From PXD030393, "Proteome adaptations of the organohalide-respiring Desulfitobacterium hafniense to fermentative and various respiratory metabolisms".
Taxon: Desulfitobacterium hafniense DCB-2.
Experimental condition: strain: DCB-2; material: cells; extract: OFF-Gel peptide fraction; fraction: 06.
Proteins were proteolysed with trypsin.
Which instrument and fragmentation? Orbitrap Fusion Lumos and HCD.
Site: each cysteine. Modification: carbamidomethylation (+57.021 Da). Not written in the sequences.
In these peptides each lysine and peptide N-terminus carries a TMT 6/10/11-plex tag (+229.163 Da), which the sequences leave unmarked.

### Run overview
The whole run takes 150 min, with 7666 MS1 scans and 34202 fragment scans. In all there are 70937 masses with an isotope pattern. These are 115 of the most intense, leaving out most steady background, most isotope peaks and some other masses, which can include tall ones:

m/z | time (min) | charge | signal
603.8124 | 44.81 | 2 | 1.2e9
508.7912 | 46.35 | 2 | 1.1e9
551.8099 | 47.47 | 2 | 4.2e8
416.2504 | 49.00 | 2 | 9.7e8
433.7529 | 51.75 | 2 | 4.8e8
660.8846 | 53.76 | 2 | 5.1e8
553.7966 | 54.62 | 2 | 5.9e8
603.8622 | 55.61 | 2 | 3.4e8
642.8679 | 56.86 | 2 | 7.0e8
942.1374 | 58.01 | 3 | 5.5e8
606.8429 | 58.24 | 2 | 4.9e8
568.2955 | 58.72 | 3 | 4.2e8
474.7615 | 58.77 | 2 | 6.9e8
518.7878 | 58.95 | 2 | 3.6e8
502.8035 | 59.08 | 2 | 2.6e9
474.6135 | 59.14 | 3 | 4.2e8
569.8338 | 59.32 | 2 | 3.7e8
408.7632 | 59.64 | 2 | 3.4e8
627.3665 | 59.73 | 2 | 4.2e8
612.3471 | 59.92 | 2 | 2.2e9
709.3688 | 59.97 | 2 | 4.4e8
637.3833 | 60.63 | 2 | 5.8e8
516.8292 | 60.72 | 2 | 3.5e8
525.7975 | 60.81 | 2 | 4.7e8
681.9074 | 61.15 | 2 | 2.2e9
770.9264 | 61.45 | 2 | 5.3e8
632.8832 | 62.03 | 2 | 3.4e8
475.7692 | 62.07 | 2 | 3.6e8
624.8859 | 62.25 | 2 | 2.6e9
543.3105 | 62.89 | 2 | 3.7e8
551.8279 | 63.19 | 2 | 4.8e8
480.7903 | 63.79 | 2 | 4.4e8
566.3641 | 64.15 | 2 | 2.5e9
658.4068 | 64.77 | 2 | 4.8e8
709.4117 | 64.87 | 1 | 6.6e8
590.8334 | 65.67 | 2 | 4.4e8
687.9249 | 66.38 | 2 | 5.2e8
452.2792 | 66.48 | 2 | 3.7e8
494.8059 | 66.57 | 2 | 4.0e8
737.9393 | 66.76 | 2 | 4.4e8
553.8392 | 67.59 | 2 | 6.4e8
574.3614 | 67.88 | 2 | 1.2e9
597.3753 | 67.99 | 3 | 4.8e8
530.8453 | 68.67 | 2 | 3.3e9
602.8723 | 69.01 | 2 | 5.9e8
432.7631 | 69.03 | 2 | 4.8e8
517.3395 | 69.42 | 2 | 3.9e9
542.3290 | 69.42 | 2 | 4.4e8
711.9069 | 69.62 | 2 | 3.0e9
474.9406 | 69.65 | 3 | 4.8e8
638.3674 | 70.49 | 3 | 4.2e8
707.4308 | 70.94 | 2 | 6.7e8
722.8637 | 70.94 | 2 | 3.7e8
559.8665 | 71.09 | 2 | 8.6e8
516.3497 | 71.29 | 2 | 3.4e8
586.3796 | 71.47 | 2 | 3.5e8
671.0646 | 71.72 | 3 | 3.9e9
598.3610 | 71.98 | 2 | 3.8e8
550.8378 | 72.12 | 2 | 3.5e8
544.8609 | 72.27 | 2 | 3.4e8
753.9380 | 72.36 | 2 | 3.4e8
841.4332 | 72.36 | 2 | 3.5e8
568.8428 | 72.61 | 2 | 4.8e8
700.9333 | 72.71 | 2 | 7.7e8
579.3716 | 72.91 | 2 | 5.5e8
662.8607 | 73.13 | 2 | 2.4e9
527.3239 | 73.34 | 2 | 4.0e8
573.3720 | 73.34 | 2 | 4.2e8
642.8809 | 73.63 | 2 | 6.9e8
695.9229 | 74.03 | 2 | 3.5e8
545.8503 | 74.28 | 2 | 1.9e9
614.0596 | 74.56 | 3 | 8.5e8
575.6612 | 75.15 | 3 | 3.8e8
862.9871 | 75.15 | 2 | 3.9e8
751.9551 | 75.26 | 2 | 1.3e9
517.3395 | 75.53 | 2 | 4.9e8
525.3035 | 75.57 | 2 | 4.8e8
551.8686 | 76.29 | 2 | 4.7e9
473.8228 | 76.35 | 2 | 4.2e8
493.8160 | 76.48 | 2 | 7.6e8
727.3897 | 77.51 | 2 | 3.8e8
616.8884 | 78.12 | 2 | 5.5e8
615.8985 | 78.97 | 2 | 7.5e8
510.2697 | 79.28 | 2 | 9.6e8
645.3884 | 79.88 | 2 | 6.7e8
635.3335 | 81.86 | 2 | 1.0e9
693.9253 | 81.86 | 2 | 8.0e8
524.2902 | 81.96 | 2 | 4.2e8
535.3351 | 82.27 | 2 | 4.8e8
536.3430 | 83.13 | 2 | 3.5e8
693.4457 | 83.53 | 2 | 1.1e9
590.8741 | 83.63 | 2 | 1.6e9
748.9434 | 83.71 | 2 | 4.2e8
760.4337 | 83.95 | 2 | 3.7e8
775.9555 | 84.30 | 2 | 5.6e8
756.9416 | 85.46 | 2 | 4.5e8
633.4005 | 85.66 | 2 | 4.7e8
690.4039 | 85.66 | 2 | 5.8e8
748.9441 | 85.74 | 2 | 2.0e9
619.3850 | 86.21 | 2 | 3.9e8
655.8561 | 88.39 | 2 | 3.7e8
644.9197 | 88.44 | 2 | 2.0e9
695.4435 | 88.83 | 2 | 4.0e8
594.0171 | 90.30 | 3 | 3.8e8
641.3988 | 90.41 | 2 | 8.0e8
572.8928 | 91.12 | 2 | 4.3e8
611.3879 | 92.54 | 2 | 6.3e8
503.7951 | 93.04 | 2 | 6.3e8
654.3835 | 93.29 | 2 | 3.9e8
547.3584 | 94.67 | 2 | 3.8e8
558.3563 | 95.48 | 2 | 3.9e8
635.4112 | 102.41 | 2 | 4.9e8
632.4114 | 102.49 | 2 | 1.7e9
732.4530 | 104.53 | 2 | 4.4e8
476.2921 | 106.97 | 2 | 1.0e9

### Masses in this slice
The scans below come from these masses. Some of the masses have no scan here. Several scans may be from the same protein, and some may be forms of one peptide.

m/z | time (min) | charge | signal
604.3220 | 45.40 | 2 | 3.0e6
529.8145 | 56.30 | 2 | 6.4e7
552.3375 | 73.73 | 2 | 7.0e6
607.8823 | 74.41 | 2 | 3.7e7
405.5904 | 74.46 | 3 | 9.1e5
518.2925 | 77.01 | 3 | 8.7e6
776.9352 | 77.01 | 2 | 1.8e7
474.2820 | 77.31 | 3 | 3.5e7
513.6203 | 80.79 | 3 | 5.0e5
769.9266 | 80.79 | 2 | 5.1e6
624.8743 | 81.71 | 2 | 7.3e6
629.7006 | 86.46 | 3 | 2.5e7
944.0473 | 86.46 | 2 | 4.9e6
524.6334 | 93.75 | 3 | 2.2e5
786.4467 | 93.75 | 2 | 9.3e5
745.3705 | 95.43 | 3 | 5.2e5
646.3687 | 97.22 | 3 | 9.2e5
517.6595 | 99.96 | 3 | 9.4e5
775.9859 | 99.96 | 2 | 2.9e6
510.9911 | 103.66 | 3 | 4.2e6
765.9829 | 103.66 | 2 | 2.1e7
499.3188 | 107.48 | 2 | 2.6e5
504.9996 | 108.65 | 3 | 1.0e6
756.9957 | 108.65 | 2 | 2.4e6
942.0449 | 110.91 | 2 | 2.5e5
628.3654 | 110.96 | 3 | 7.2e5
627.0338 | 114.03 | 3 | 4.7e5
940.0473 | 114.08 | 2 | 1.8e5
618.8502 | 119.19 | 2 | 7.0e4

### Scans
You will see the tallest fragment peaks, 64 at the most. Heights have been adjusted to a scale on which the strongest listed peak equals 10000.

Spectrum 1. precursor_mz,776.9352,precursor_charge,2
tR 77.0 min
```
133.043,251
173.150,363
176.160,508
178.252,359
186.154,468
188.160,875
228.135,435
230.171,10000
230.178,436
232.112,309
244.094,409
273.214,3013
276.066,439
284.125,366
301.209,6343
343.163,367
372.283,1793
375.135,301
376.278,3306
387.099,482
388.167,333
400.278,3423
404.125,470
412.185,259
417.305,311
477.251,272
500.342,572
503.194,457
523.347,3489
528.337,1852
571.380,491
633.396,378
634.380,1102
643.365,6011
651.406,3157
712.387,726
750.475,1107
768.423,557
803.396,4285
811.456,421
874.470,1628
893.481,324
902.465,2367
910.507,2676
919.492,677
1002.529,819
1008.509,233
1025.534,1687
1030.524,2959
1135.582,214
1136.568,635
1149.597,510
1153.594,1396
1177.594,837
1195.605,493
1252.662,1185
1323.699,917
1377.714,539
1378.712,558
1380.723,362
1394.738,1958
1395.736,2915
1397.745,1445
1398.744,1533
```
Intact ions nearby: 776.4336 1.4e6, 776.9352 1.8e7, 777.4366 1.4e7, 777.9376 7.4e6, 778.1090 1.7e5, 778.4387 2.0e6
Match: AVQDCVQFK [0.99]
Protein: Dipeptidase (Dhaf_2770, B8FX75)
Assignments: 133.043: immonium C(cam), 228.135: int. VQ, 230.171: whole tag, 244.094: int. QD, 273.214: a1, 276.066: int. DC, 301.209: b1, 343.163: int. VQD, 372.283: a2, 375.135: int. DCV, 376.278: y1, 388.167: int. CVQ, 400.278: b2, 404.125: int. QDC, 500.342: a3, 503.194: int. VQDC, 523.347: y2, 528.337: b3, 633.396: y3-H2O, 634.380: y3-NH3, 643.365: b4, 651.406: y3, 750.475: y4, 768.423: prec-NH3^2+, 803.396: b5, 874.470: a6, 893.481: y5-NH3, 902.465: b6, 910.507: y5, 1002.529: a7, 1008.509: y6-NH3, 1025.534: y6, 1030.524: b7, 1135.582: y7-H2O, 1136.568: y7-NH3, 1149.597: a8, 1153.594: y7, 1177.594: b8, 1252.662: y8

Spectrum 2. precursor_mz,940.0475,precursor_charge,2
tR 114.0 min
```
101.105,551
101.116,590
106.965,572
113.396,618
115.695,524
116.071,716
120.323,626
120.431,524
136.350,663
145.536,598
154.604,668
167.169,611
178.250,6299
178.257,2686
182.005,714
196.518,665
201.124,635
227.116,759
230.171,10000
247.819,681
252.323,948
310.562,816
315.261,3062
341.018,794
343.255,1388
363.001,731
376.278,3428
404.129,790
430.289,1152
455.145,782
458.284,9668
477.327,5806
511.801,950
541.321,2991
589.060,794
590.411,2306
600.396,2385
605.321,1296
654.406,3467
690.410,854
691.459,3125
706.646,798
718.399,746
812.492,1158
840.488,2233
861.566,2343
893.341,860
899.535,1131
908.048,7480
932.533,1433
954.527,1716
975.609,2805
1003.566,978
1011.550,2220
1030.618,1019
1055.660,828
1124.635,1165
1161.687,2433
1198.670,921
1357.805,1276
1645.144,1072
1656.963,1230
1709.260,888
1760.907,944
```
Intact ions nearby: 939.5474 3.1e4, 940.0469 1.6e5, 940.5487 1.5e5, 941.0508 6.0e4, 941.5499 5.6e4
Match: IDM[Oxidation]IWNGLTITK [0.99]
Protein: Extracellular solute-binding protein family 3 (Dhaf_4550, B8FWQ3)
Assignments: 230.171: whole tag, 315.261: a1, 343.255: b1, 376.278: y1, 430.289: a2, 458.284: b2, 477.327: y2, 541.321: b3-CH4SO, 590.411: y3, 605.321: b3, 654.406: b4-CH4SO, 690.410: a4, 691.459: y4, 718.399: b4, 840.488: b5-CH4SO, 861.566: y6, 908.048: prec-CH4SO^2+, 954.527: b6-CH4SO, 975.609: y7, 1011.550: b7-CH4SO, 1124.635: b8-CH4SO, 1161.687: y8, 1357.805: y10-CH4SO

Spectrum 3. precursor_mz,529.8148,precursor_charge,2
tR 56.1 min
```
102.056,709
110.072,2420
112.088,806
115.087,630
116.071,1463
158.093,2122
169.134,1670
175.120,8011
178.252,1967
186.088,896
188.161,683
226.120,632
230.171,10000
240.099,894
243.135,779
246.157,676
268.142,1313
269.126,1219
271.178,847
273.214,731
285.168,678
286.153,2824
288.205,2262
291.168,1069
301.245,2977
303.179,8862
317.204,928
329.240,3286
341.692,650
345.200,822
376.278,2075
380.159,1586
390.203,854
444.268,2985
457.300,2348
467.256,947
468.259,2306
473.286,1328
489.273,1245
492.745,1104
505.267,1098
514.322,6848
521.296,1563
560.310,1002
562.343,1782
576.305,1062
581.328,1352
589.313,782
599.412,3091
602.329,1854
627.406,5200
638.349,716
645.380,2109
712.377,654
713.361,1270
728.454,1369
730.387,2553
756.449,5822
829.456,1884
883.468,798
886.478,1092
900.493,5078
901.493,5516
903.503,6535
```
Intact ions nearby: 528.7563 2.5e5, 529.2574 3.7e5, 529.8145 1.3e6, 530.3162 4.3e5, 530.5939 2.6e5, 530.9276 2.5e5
Match: VQGIEQR [0.99]
Protein: t-SNARE coiled-coil homology domain-containing protein (Dhaf_4211, B8FTX6)
Assignments: 102.056: immonium E, 112.088: immonium R-NH3, 158.093: y1-NH3, 175.120: y1, 230.171: whole tag, 285.168: y2-H2O, 286.153: y2-NH3, 301.245: a1, 303.179: y2, 329.240: b1, 457.300: b2, 514.322: b3, 521.296: prec-NH3^2+, 599.412: a4, 602.329: y5, 627.406: b4, 712.377: y6-H2O, 713.361: y6-NH3, 728.454: a5, 730.387: y6, 756.449: b5

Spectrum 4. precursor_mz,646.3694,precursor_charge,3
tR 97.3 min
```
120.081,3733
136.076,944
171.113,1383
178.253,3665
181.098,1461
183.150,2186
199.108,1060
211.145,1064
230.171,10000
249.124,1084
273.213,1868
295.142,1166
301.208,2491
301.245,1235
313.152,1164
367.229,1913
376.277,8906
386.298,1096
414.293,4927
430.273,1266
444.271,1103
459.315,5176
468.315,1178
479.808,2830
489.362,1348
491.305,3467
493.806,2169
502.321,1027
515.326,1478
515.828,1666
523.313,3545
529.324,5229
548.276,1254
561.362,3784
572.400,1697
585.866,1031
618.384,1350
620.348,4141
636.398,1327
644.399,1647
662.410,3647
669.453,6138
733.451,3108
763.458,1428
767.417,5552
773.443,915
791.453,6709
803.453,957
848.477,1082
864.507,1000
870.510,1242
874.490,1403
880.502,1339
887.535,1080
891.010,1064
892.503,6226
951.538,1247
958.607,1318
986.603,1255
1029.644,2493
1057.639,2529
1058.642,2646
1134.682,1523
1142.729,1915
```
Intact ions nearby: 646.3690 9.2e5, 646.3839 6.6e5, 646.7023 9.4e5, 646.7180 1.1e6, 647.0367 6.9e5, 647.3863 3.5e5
Match: AIFTETPTNPLM[Oxidation]K [0.99]
Protein: Cystathionine gamma-synthase (Dhaf_1383, B8G2C1)
Assignments: 120.081: immonium F, 230.171: whole tag, 273.213: a1, 295.142: int. PTN-H2O, 301.208: b1, 313.152: int. PTN, 367.229: y4^2+, 376.277: y1, 386.298: a2, 414.293: b2, 459.315: y2-CH4SO, 523.313: y2, 561.362: b3, 572.400: y3-CH4SO, 618.384: y3-H2O, 636.398: y3, 644.399: b4-H2O, 662.410: b4, 669.453: y4-CH4SO, 733.451: y4, 763.458: a5, 773.443: b5-H2O, 791.453: b5, 864.507: a6, 874.490: b6-H2O, 892.503: b6

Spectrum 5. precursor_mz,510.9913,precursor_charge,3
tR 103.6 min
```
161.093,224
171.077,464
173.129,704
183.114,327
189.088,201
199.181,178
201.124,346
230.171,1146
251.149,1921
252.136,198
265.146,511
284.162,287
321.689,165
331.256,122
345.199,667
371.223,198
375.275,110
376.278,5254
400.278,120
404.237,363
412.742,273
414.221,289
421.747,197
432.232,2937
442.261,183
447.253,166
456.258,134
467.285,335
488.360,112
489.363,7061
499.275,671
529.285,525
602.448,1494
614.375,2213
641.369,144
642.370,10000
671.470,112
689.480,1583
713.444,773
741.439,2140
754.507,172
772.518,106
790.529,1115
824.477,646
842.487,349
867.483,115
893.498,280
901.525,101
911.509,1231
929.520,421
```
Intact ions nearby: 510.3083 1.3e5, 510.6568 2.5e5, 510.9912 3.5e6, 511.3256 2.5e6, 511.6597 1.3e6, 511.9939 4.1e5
Match: DSPLVTSLLK [0.99]
Protein: Dipeptidase (Dhaf_2770, B8FX75)
Assignments: 161.093: int. TS-CO, 171.077: int. TS-H2O, 173.129: int. VT-CO, 183.114: int. VT-H2O, 189.088: int. TS, 201.124: int. VT, 230.171: whole tag, 345.199: b1, 376.278: y1, 404.237: a2, 414.221: b2-H2O, 432.232: b2, 489.363: y2, 529.285: b3, 602.448: y3, 614.375: a4, 642.370: b4, 671.470: y4-H2O, 689.480: y4, 713.444: a5, 741.439: b5, 772.518: y5-H2O, 790.529: y5, 824.477: b6-H2O, 842.487: b6, 901.525: a7, 911.509: b7-H2O, 929.520: b7

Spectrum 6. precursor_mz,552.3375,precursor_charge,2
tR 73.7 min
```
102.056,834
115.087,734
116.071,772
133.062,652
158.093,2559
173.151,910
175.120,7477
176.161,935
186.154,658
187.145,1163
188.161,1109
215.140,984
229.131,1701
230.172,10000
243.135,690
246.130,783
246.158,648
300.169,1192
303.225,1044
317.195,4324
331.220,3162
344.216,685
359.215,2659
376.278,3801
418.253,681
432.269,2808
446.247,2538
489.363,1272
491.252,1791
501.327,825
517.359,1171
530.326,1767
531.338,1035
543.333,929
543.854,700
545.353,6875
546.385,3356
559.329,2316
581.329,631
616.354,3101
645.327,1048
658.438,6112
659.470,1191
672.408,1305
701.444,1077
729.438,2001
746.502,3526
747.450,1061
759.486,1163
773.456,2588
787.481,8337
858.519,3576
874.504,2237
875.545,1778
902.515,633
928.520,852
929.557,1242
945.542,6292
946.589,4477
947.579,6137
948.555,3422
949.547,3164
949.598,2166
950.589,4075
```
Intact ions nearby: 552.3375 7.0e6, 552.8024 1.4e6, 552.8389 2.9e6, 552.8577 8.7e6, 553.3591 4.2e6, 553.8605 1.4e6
Match: TTLLEAAR [0.99]
Protein: Zinc metalloprotease (Dhaf_3701, B8FR30)
Assignments: 102.056: immonium E, 158.093: y1-NH3, 175.120: y1, 229.131: y2-NH3, 230.172: whole tag, 246.158: y2, 300.169: y3-NH3, 303.225: a1, 317.195: y3, 331.220: b1, 432.269: b2, 517.359: a3, 543.333: prec-H2O^2+, 545.353: b3, 559.329: y5, 658.438: b4, 672.408: y6, 759.486: a5, 773.456: y7, 787.481: b5, 858.519: b6, 929.557: b7

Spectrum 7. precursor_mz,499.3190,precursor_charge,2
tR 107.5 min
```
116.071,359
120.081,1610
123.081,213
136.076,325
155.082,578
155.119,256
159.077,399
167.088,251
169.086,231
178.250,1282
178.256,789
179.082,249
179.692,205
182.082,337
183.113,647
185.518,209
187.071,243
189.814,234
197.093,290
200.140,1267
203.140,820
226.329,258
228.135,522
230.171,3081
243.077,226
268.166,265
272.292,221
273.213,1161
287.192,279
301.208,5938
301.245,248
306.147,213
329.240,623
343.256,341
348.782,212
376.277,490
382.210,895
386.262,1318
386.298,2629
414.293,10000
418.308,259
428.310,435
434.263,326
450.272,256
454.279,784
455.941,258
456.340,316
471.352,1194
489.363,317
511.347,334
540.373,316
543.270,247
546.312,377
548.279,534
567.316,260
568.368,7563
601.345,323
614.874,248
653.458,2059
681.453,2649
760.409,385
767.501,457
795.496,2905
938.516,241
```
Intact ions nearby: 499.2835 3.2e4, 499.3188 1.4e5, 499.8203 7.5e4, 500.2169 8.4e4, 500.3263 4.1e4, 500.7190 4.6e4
Match: AIPGLNLA [0.98]
Protein: tRNA N6-adenosine threonylcarbamoyltransferase (tsaD, Q24QC9)
Assignments: 155.082: int. PG, 200.140: int. LN-CO, 203.140: y2, 228.135: int. LN, 230.171: whole tag, 268.166: int. IPG, 273.213: a1, 301.208: b1, 382.210: int. PGLN, 386.298: a2, 414.293: b2, 511.347: b3, 540.373: a4, 567.316: y6-NH3, 568.368: b4, 653.458: a5, 681.453: b5, 767.501: a6, 795.496: b6

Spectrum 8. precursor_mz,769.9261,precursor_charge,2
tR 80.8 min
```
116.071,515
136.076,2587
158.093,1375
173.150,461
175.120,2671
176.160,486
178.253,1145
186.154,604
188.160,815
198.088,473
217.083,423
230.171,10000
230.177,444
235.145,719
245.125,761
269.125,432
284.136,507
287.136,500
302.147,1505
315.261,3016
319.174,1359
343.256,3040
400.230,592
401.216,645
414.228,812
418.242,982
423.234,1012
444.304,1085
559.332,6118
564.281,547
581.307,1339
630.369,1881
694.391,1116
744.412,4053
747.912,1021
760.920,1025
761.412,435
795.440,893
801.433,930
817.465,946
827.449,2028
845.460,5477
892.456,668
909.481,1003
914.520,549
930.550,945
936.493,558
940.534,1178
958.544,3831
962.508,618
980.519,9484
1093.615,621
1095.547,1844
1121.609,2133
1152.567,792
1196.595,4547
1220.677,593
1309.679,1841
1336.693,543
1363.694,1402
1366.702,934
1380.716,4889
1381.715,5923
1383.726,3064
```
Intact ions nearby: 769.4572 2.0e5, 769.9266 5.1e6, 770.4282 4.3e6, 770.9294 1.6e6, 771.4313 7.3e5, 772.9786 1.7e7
Match: LTDANTLYVGSR [0.99]
Protein: 4Fe-4S ferredoxin iron-sulfur binding domain protein (Dhaf_4103, B8FTM0)
Assignments: 136.076: immonium Y, 158.093: y1-NH3, 175.120: y1, 217.083: int. TD, 230.171: whole tag, 245.125: y2-NH3, 269.125: int. ANT-H2O, 287.136: int. ANT, 302.147: y3-NH3, 315.261: a1, 319.174: y3, 343.256: b1, 400.230: y4-H2O, 401.216: y4-NH3, 418.242: y4, 444.304: b2, 559.332: b3, 564.281: y5-NH3, 581.307: y5, 630.369: b4, 694.391: y6, 744.412: b5, 760.920: prec-H2O^2+, 761.412: prec-NH3^2+, 795.440: y7, 817.465: a6, 827.449: b6-H2O, 845.460: b6, 892.456: y8-NH3, 909.481: y8, 930.550: a7, 940.534: b7-H2O, 958.544: b7, 962.508: y9-H2O, 980.519: y9, 1093.615: a8, 1095.547: y10, 1121.609: b8, 1196.595: y11, 1220.677: b9

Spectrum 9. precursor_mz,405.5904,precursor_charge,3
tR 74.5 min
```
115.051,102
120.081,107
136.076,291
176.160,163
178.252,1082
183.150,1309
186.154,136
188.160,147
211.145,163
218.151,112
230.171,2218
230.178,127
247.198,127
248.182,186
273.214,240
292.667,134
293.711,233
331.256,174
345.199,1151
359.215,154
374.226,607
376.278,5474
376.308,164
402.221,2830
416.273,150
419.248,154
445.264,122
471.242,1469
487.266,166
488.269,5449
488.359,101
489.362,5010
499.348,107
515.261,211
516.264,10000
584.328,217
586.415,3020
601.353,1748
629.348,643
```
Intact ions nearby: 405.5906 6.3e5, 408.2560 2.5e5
Match: DGNIPLK [0.98]
Protein: Dipeptidase (Dhaf_2770, B8FX75)
Assignments: 183.150: int. IP-CO, 211.145: int. IP, 230.171: whole tag, 293.711: y3^2+, 345.199: b1, 374.226: a2, 376.278: y1, 402.221: b2, 488.269: a3, 489.362: y2, 516.264: b3, 586.415: y3, 601.353: a4, 629.348: b4

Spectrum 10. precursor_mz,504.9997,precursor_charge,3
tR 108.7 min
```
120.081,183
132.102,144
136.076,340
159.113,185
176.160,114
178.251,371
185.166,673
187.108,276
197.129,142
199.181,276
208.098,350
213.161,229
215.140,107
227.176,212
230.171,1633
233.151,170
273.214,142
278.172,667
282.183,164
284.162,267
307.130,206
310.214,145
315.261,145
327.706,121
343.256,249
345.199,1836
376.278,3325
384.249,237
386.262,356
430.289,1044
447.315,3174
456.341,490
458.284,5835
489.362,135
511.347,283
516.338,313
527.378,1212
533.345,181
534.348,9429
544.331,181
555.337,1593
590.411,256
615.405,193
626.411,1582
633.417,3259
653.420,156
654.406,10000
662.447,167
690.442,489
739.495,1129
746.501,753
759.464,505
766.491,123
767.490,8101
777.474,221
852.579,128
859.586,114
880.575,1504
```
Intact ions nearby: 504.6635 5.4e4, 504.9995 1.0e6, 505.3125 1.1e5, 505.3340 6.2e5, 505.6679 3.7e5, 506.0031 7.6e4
Match: DIPVLLVSAK [0.99]
Protein: Stage 0 sporulation protein A homolog (Dhaf_2918, B8FYL8)
Assignments: 159.113: int. VS-CO, 185.166: int. VL-CO, 187.108: int. VS, 197.129: int. PV, 199.181: int. LL-CO, 213.161: int. VL, 227.176: int. LL, 230.171: whole tag, 310.214: int. IPV, 345.199: b1, 376.278: y1, 447.315: y2, 458.284: b2, 516.338: y3-H2O, 534.348: y3, 555.337: b3, 615.405: y4-H2O, 626.411: a4, 633.417: y4, 654.406: b4, 739.495: a5, 746.501: y5, 767.490: b5, 852.579: a6, 859.586: y6, 880.575: b6

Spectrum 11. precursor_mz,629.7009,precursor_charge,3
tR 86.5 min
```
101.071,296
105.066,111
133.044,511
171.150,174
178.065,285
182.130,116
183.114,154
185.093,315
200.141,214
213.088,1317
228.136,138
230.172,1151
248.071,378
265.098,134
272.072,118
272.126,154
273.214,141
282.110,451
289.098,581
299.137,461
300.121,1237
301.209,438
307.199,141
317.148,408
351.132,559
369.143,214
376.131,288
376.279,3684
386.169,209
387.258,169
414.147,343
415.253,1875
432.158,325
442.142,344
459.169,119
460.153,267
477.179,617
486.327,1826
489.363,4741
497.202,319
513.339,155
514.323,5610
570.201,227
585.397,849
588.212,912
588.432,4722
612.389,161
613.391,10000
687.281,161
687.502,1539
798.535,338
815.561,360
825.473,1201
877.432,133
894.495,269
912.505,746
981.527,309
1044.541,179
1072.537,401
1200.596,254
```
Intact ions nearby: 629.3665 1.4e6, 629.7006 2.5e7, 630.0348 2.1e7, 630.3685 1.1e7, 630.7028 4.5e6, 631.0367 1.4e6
Match: ANVVPDSCQVVLK [0.99]
Protein: Dipeptidase (Dhaf_2770, B8FX75)
Assignments: 101.071: immonium Q, 133.044: immonium C(cam), 185.093: int. PD-CO, 200.141: int. QV-CO, 213.088: int. PD, 228.136: int. QV, 230.172: whole tag, 248.071: int. SC, 273.214: a1, 282.110: int. PDS-H2O, 289.098: int. CQ, 300.121: int. PDS, 301.209: b1, 376.131: int. SCQ, 376.279: y1, 387.258: a2, 415.253: b2, 460.153: int. PDSC, 486.327: a3, 489.363: y2, 514.323: b3, 585.397: a4, 588.212: int. PDSCQ, 588.432: y3, 613.391: b4, 687.281: int. PDSCQV, 687.502: y4, 798.535: y5-NH3, 815.561: y5, 825.473: b6, 894.495: b7-H2O, 912.505: b7, 1044.541: a8, 1072.537: b8, 1200.596: b9

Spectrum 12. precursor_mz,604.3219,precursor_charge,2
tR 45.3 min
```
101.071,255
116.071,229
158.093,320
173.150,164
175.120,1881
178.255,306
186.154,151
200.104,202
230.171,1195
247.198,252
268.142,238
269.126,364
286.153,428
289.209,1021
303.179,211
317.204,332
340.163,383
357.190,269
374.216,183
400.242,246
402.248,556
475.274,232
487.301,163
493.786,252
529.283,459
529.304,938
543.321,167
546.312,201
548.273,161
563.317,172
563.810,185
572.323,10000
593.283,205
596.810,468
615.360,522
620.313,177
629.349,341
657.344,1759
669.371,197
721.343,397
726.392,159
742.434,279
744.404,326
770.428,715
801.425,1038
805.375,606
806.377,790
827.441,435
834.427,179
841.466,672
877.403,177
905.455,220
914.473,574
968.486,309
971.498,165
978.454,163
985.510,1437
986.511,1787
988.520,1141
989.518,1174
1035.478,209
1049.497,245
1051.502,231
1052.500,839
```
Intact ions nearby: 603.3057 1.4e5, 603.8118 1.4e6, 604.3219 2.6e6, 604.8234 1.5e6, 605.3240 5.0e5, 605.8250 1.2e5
Match: SM[Oxidation]EQIAQR [0.99]
Protein: GCN5-related N-acetyltransferase (Dhaf_3245, B8G1L1)
Assignments: 101.071: immonium Q, 158.093: y1-NH3, 175.120: y1, 230.171: whole tag, 286.153: y2-NH3, 289.209: a1, 303.179: y2, 317.204: b1, 357.190: y3-NH3, 374.216: y3, 400.242: b2-CH4SO, 487.301: y4, 529.283: b3-CH4SO, 572.323: prec-CH4SO^2+, 593.283: b3, 615.360: y5, 657.344: b4-CH4SO, 721.343: b4, 726.392: y6-H2O, 744.404: y6, 770.428: b5-CH4SO, 827.441: y7-CH4SO, 834.427: b5, 841.466: b6-CH4SO

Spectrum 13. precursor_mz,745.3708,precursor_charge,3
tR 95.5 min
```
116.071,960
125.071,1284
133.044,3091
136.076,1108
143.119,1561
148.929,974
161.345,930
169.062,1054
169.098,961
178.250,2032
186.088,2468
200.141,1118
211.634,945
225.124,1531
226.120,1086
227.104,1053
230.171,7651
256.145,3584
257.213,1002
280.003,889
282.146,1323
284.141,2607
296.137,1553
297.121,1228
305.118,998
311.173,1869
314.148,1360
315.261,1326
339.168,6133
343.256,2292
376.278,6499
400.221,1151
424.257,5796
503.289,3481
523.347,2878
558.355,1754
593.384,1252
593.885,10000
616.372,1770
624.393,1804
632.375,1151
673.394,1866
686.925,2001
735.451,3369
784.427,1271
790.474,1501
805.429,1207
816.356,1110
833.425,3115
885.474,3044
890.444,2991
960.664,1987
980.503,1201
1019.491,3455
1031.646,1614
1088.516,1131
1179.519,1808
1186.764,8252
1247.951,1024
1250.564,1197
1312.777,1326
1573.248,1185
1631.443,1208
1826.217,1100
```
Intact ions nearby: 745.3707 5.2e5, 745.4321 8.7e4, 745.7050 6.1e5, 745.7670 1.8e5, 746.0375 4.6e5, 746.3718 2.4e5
Match: LCIGCGECAVTCTFK [0.99]
Protein: 4Fe-4S ferredoxin iron-sulfur binding domain protein (Dhaf_4103, B8FTM0)
Assignments: 133.044: immonium C(cam), 230.171: whole tag, 315.261: a1, 343.256: b1, 376.278: y1, 503.289: b2, 523.347: y2, 616.372: b3, 624.393: y3, 673.394: b4, 784.427: y4, 805.429: a5, 833.425: b5, 885.474: y5, 890.444: b6, 1019.491: b7, 1179.519: b8, 1250.564: b9

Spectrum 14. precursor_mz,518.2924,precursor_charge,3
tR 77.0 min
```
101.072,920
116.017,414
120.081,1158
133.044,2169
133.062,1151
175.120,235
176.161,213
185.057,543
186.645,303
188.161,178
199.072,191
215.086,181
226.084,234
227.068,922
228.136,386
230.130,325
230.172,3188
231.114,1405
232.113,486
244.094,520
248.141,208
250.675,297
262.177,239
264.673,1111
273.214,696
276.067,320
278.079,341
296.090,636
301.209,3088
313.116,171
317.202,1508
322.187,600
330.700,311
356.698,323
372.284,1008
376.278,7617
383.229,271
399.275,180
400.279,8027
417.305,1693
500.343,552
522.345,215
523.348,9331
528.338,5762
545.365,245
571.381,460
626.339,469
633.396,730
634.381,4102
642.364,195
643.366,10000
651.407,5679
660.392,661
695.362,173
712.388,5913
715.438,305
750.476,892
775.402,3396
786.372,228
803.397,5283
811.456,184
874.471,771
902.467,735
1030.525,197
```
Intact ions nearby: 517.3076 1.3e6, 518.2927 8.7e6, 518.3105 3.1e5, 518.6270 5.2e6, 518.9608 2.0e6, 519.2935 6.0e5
The same neutral mass as scan 1, at another charge and at about the same time. The peaks in common include that scan's b4, b5, b6, b7, y1, y2, y3 and y4.
Match: AVQDCVQFK [0.99]
Protein: Dipeptidase (Dhaf_2770, B8FX75)
Assignments: 101.072: immonium Q, 120.081: immonium F, 133.044: immonium C(cam), 228.136: int. VQ, 230.172: whole tag, 244.094: int. QD, 262.177: y2^2+, 273.214: a1, 276.067: int. DC, 301.209: b1, 372.284: a2, 376.278: y1, 400.279: b2, 500.343: a3, 523.348: y2, 528.338: b3, 626.339: b4-NH3, 633.396: y3-H2O, 634.381: y3-NH3, 643.366: b4, 651.407: y3, 750.476: y4, 775.402: a5, 786.372: b5-NH3, 803.397: b5, 874.471: a6, 902.467: b6, 1030.525: b7

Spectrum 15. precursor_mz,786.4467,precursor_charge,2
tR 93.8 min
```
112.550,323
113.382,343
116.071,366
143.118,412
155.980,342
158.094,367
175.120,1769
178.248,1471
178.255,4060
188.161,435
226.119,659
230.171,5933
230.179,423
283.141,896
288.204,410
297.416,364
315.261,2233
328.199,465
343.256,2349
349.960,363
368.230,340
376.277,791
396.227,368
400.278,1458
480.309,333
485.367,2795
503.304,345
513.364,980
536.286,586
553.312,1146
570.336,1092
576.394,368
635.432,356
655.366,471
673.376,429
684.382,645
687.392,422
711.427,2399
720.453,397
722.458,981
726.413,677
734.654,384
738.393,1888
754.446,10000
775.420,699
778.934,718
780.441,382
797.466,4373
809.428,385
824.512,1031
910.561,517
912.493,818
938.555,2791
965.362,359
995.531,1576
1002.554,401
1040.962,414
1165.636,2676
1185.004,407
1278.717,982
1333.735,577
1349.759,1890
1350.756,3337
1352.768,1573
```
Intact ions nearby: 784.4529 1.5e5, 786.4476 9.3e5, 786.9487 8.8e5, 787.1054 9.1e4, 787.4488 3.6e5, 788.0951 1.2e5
Match: LGIM[Oxidation]DLNPQGLR [0.99]
Protein: Dipeptidase (Dhaf_2770, B8FX75)
Assignments: 158.094: y1-NH3, 175.120: y1, 230.171: whole tag, 283.141: int. PQG, 288.204: y2, 315.261: a1, 328.199: y3-NH3, 343.256: b1, 396.227: int. PQGL, 400.278: b2, 485.367: a3, 513.364: b3, 553.312: y5-NH3, 570.336: y5, 684.382: y6, 711.427: b5-CH4SO, 754.446: prec-CH4SO^2+, 775.420: b5, 780.441: y7-NH3, 797.466: y7, 824.512: b6-CH4SO, 912.493: y8, 938.555: b7-CH4SO, 995.531: y9-CH4SO, 1002.554: b7, 1165.636: y11-CH4SO

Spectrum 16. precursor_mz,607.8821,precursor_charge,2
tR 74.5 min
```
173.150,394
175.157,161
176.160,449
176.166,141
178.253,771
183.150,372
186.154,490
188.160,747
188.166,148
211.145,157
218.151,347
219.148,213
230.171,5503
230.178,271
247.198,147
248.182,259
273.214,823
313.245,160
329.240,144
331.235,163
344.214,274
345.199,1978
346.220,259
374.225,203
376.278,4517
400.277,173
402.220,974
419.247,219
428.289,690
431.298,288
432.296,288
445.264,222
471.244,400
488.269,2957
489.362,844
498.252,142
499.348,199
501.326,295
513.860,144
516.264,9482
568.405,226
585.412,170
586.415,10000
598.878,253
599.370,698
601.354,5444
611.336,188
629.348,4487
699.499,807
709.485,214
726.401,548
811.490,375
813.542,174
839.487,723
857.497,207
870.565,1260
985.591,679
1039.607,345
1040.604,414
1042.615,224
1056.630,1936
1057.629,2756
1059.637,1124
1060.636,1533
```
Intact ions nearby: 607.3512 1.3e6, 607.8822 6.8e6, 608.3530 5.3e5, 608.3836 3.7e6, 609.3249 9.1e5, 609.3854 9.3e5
The same neutral mass as scan 9, in a different charge state and at about the same time. Shared peaks include that scan's b1, b2, b3, b4, y1, y2 and y3.
Match: DGNIPLK [0.99]
Protein: Dipeptidase (Dhaf_2770, B8FX75)
Assignments: 183.150: int. IP-CO, 211.145: int. IP, 230.171: whole tag, 345.199: b1, 374.225: a2, 376.278: y1, 402.220: b2, 488.269: a3, 489.362: y2, 498.252: b3-H2O, 516.264: b3, 568.405: y3-H2O, 586.415: y3, 598.878: prec-H2O^2+, 599.370: prec-NH3^2+, 601.354: a4, 611.336: b4-H2O, 629.348: b4, 699.499: y4, 726.401: b5, 811.490: a6, 813.542: y5, 839.487: b6, 870.565: y6

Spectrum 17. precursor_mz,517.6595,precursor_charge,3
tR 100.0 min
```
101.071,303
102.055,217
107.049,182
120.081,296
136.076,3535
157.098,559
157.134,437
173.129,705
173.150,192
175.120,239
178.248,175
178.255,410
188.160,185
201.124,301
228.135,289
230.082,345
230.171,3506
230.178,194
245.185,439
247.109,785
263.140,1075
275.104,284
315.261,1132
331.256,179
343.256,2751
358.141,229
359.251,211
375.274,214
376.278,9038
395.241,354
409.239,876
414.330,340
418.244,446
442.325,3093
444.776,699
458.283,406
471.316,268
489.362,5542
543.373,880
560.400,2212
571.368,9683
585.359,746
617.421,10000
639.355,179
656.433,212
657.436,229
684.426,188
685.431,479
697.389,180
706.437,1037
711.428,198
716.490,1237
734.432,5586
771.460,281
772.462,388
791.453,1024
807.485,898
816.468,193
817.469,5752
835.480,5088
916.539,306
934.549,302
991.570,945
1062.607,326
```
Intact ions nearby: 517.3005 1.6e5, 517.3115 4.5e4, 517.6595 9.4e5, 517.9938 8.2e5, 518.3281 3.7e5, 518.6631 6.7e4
Match: IVEYTVGALK [0.99]
Protein: 4Fe-4S ferredoxin iron-sulfur binding domain protein (Dhaf_4103, B8FTM0)
Assignments: 102.055: immonium E, 136.076: immonium Y, 157.098: int. VG, 173.129: int. TV-CO, 201.124: int. TV, 228.135: int. VGA, 230.171: whole tag, 245.185: y2^2+, 315.261: a1, 343.256: b1, 359.251: y1-NH3, 376.278: y1, 414.330: a2, 442.325: b2, 489.362: y2, 543.373: a3, 560.400: y3, 571.368: b3, 617.421: y4, 706.437: a4, 716.490: y5, 734.432: b4, 807.485: a5, 817.469: b5-H2O, 835.480: b5, 916.539: b6-H2O, 934.549: b6, 991.570: b7, 1062.607: b8

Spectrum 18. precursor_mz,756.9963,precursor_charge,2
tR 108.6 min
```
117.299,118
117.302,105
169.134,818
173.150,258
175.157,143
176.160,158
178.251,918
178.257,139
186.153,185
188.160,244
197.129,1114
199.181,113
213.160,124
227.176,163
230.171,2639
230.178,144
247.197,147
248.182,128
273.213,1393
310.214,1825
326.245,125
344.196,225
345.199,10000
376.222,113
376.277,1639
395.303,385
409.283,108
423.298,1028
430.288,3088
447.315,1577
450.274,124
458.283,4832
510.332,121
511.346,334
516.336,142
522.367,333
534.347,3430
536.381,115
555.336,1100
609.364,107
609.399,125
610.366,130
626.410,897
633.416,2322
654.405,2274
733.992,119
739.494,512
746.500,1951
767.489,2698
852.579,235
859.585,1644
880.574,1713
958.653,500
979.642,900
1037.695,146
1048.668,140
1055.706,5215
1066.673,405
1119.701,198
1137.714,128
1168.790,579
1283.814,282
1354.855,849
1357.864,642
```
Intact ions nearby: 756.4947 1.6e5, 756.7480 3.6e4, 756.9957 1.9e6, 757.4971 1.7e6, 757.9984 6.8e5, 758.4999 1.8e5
Same neutral mass as scan 10, in a different charge state and at about the same time. Recurring here: scan 10's b5, b6, y1, y2, y3, y4, y5 and y6.
Match: DIPVLLVSAK [0.99]
Protein: Stage 0 sporulation protein A homolog (Dhaf_2918, B8FYL8)
Assignments: 169.134: int. PV-CO, 197.129: int. PV, 199.181: int. LL-CO, 213.160: int. VL, 227.176: int. LL, 230.171: whole tag, 310.214: int. IPV, 326.245: int. VLL, 345.199: b1, 376.277: y1, 423.298: int. IPVL, 447.315: y2, 458.283: b2, 516.336: y3-H2O, 522.367: int. PVLLV, 534.347: y3, 555.336: b3, 609.399: int. PVLLVS, 626.410: a4, 633.416: y4, 654.405: b4, 739.494: a5, 746.500: y5, 767.489: b5, 852.579: a6, 859.585: y6, 880.574: b6, 958.653: y7, 979.642: b7, 1037.695: y8-H2O, 1048.668: b8-H2O, 1055.706: y8, 1066.673: b8, 1119.701: b9-H2O, 1137.714: b9, 1168.790: y9

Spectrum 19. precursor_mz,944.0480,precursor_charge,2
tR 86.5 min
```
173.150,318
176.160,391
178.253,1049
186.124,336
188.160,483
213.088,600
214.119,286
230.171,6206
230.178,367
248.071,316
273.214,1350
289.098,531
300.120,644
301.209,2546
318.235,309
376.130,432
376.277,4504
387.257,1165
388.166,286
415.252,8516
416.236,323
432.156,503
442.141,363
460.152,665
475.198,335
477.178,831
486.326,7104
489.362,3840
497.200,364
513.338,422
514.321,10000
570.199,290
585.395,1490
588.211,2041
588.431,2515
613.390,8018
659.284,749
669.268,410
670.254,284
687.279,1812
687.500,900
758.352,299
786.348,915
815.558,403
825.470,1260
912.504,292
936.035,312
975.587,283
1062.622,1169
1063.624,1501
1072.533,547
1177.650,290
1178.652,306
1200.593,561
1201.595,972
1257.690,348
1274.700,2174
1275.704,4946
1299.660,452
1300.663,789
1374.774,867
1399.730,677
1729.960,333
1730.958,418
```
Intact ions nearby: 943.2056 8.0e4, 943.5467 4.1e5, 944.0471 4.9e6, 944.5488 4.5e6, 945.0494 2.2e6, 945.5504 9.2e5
Same neutral mass as scan 11, in a different charge state and at about the same time. Recurring here: scan 11's b7, b8, b9, y1, y2, y3, y4 and y5.
Match: ANVVPDSCQVVLK [0.99]
Protein: Dipeptidase (Dhaf_2770, B8FX75)
Assignments: 186.124: int. NV-CO, 213.088: int. PD, 214.119: int. NV, 230.171: whole tag, 248.071: int. SC, 273.214: a1, 289.098: int. CQ, 300.120: int. PDS, 301.209: b1, 376.130: int. SCQ, 376.277: y1, 387.257: a2, 388.166: int. CQV, 415.252: b2, 460.152: int. PDSC, 475.198: int. SCQV, 486.326: a3, 489.362: y2, 514.321: b3, 585.395: a4, 588.211: int. PDSCQ, 588.431: y3, 613.390: b4, 687.279: int. PDSCQV, 687.500: y4, 815.558: y5, 825.470: b6, 912.504: b7, 975.587: y6, 1062.622: y7, 1063.624: y7 isotope, 1072.533: b8, 1177.650: y8, 1178.652: y8 isotope, 1200.593: b9, 1274.700: y9, 1299.660: b10

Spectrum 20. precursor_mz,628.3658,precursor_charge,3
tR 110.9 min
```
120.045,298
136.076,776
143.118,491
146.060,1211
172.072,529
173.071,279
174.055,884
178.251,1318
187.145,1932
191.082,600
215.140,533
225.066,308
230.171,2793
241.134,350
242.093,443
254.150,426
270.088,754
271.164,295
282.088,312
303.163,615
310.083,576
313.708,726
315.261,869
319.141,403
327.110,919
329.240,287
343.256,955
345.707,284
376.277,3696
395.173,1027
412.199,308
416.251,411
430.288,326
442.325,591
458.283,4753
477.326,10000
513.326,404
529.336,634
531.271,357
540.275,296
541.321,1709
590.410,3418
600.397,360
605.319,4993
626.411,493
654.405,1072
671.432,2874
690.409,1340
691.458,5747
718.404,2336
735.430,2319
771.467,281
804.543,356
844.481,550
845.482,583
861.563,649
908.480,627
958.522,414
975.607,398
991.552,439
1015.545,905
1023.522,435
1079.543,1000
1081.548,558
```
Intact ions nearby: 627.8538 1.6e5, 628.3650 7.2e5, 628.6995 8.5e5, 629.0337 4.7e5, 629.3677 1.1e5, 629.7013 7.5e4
Against scan 2, this peptide measures about 4.00 Da heavier. Shared peaks include that scan's b3, b4, y1, y2, y3, y4, y6 and y7.
Match: IDM[Oxidation]IW[Trp->Kynurenin]NGLTITK [0.90]
Protein: Extracellular solute-binding protein family 3 (Dhaf_4550, B8FWQ3)
Assignments: 172.072: int. NG, 187.145: int. LT-CO, 215.140: int. LT, 230.171: whole tag, 315.261: a1, 343.256: b1, 376.277: y1, 430.288: a2, 458.283: b2, 477.326: y2, 541.321: b3-CH4SO, 590.410: y3, 605.319: b3, 654.405: b4-CH4SO, 690.409: a4, 691.458: y4, 718.404: b4, 804.543: y5, 844.481: b5-CH4SO, 845.482: b5-CH4SO isotope, 861.563: y6, 908.480: b5, 958.522: b6-CH4SO, 975.607: y7, 1015.545: b7-CH4SO, 1079.543: b7

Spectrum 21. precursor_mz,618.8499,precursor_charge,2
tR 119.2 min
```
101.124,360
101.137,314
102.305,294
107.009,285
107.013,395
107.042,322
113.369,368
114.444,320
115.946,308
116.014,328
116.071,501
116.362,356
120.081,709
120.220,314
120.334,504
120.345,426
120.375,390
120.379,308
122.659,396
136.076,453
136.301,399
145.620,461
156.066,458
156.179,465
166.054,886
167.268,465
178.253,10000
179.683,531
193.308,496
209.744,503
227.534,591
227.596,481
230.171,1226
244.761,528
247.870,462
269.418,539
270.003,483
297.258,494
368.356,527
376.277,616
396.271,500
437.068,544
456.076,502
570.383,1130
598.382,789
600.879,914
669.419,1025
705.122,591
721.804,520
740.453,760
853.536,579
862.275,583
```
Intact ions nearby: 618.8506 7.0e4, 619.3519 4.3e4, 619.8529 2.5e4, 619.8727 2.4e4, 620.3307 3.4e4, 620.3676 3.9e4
Match: GPTLAALFAM[Oxidation] [0.70]
Protein: Dipeptidase (Dhaf_2770, B8FX75), if the peptide is right
Assignments: 120.081: immonium F, 166.054: y1, 230.171: whole tag, 570.383: a4, 598.382: b4, 669.419: b5, 740.453: b6, 853.536: b7

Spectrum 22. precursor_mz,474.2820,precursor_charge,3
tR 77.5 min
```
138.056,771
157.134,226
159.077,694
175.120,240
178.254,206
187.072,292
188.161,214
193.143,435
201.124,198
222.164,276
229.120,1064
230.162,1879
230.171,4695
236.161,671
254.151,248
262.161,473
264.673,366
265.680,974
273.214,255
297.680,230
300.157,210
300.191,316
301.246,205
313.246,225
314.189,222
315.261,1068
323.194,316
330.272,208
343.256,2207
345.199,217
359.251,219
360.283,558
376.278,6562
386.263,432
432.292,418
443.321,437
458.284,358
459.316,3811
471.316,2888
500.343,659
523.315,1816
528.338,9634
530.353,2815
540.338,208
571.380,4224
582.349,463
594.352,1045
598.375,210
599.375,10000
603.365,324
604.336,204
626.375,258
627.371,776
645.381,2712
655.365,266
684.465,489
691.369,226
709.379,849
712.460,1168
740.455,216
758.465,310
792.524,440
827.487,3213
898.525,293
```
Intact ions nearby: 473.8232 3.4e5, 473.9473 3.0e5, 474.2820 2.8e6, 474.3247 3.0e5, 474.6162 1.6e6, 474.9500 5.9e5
Match: LQGALDAM[Oxidation]K [0.99]
Protein: Extracellular solute-binding protein family 3 (Dhaf_4550, B8FWQ3)
Assignments: 159.077: int. DA-CO, 187.072: int. DA, 201.124: int. LD-CO, 229.120: int. LD, 230.162: y2-CH4SO^2+, 230.171: whole tag, 262.161: y2^2+, 265.680: y3-CH4SO^2+, 297.680: y3^2+, 300.157: int. ALD, 315.261: a1, 343.256: b1, 359.251: y1-NH3, 376.278: y1, 443.321: a2, 459.316: y2-CH4SO, 471.316: b2, 500.343: a3, 523.315: y2, 528.338: b3, 530.353: y3-CH4SO, 571.380: a4, 582.349: b4-NH3, 594.352: y3, 599.375: b4, 645.381: y4-CH4SO, 684.465: a5, 691.369: y4-H2O, 709.379: y4, 712.460: b5, 758.465: y5-CH4SO, 827.487: b6, 898.525: b7

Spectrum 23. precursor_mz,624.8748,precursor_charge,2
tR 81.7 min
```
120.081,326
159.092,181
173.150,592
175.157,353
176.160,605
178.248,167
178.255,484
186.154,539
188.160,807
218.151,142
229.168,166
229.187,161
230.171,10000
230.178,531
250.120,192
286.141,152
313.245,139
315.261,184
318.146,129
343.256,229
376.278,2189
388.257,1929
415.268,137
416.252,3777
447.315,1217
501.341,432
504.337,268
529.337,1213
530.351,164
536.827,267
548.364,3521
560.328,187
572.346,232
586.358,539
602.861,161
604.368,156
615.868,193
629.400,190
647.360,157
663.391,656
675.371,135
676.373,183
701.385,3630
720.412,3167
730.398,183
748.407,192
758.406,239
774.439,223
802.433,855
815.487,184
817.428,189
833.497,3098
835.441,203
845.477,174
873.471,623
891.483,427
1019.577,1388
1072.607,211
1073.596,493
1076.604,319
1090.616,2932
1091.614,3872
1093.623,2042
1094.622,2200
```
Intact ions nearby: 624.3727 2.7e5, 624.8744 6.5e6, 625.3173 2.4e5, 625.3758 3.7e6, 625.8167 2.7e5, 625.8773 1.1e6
Match: WLGDTAK [0.99]
Protein: GCN5-related N-acetyltransferase (Dhaf_3245, B8G1L1)
Assignments: 159.092: immonium W, 230.171: whole tag, 286.141: int. LGD, 376.278: y1, 388.257: a1, 416.252: b1, 447.315: y2, 501.341: a2, 529.337: b2, 530.351: y3-H2O, 548.364: y3, 586.358: b3, 615.868: prec-H2O^2+, 663.391: y4, 701.385: b4, 720.412: y5, 774.439: a5, 802.433: b5, 815.487: y6-H2O, 833.497: y6, 845.477: a6, 873.471: b6

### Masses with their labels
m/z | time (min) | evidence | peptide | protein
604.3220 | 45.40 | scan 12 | SM[Oxidation]EQIAQR | GCN5-related N-acetyltransferase (B8G1L1)
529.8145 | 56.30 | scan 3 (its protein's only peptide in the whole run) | VQGIEQR | t-SNARE coiled-coil homology domain-containing protein (B8FTX6) (rests on one peptide)
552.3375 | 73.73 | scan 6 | TTLLEAAR | Zinc metalloprotease (B8FR30)
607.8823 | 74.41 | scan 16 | DGNIPLK | Dipeptidase (B8FX75)
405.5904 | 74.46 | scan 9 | DGNIPLK | Dipeptidase (B8FX75)
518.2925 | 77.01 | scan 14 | AVQDCVQFK | Dipeptidase (B8FX75)
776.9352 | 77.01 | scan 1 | AVQDCVQFK | Dipeptidase (B8FX75)
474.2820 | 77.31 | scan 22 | LQGALDAM[Oxidation]K | Extracellular solute-binding protein family 3 (B8FWQ3)
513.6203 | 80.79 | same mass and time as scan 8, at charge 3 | LTDANTLYVGSR | 4Fe-4S ferredoxin iron-sulfur binding domain protein (B8FTM0)
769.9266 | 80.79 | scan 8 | LTDANTLYVGSR | 4Fe-4S ferredoxin iron-sulfur binding domain protein (B8FTM0)
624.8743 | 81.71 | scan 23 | WLGDTAK | GCN5-related N-acetyltransferase (B8G1L1)
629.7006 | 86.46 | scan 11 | ANVVPDSCQVVLK | Dipeptidase (B8FX75)
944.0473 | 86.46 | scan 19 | ANVVPDSCQVVLK | Dipeptidase (B8FX75)
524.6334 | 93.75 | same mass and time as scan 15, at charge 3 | LGIM[Oxidation]DLNPQGLR | Dipeptidase (B8FX75)
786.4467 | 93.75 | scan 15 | LGIM[Oxidation]DLNPQGLR | Dipeptidase (B8FX75)
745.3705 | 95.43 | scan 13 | LCIGCGECAVTCTFK | 4Fe-4S ferredoxin iron-sulfur binding domain protein (B8FTM0)
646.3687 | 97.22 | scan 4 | AIFTETPTNPLM[Oxidation]K | Cystathionine gamma-synthase (B8G2C1)
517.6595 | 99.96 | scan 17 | IVEYTVGALK | 4Fe-4S ferredoxin iron-sulfur binding domain protein (B8FTM0)
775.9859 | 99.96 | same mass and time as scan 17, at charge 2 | IVEYTVGALK | 4Fe-4S ferredoxin iron-sulfur binding domain protein (B8FTM0)
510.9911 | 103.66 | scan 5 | DSPLVTSLLK | Dipeptidase (B8FX75)
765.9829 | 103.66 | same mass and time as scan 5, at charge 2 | DSPLVTSLLK | Dipeptidase (B8FX75)
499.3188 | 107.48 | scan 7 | AIPGLNLA | tsaD
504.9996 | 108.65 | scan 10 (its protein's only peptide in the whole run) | DIPVLLVSAK | Stage 0 sporulation protein A homolog (B8FYL8) (rests on one peptide)
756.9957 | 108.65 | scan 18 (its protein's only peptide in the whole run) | DIPVLLVSAK | Stage 0 sporulation protein A homolog (B8FYL8) (rests on one peptide)
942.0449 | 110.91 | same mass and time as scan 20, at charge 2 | IDM[Oxidation]IW[Trp->Kynurenin]NGLTITK | Extracellular solute-binding protein family 3 (B8FWQ3)
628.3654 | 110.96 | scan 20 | IDM[Oxidation]IW[Trp->Kynurenin]NGLTITK | Extracellular solute-binding protein family 3 (B8FWQ3)
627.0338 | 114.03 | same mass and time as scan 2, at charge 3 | IDM[Oxidation]IWNGLTITK | Extracellular solute-binding protein family 3 (B8FWQ3)
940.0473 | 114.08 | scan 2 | IDM[Oxidation]IWNGLTITK | Extracellular solute-binding protein family 3 (B8FWQ3)
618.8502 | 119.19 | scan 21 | GPTLAALFAM[Oxidation] (uncertain) | Dipeptidase (B8FX75), if the peptide is right

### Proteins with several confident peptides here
- Scans 1, 5, 9, 11, 14, 15, 16 and 19: 5 peptides of Dipeptidase (Dhaf_2770, B8FX75). These scans cover residues 20-28, 135-141, 212-224, 332-343 and 388-397 of its 467 residues. Scan 21 may belong here too.
- Scans 2, 20 and 22: 2 peptides of Extracellular solute-binding protein family 3 (Dhaf_4550, B8FWQ3). These scans cover residues 107-118 and 247-255 of its 274 residues.
- Scans 8, 13 and 17: 3 peptides of 4Fe-4S ferredoxin iron-sulfur binding domain protein (Dhaf_4103, B8FTM0). These scans cover residues 77-88, 222-236 and 253-262 of its 367 residues.
- Scans 12 and 23: 2 peptides of GCN5-related N-acetyltransferase (Dhaf_3245, B8G1L1). These scans cover residues 63-69 and 91-98 of its 142 residues.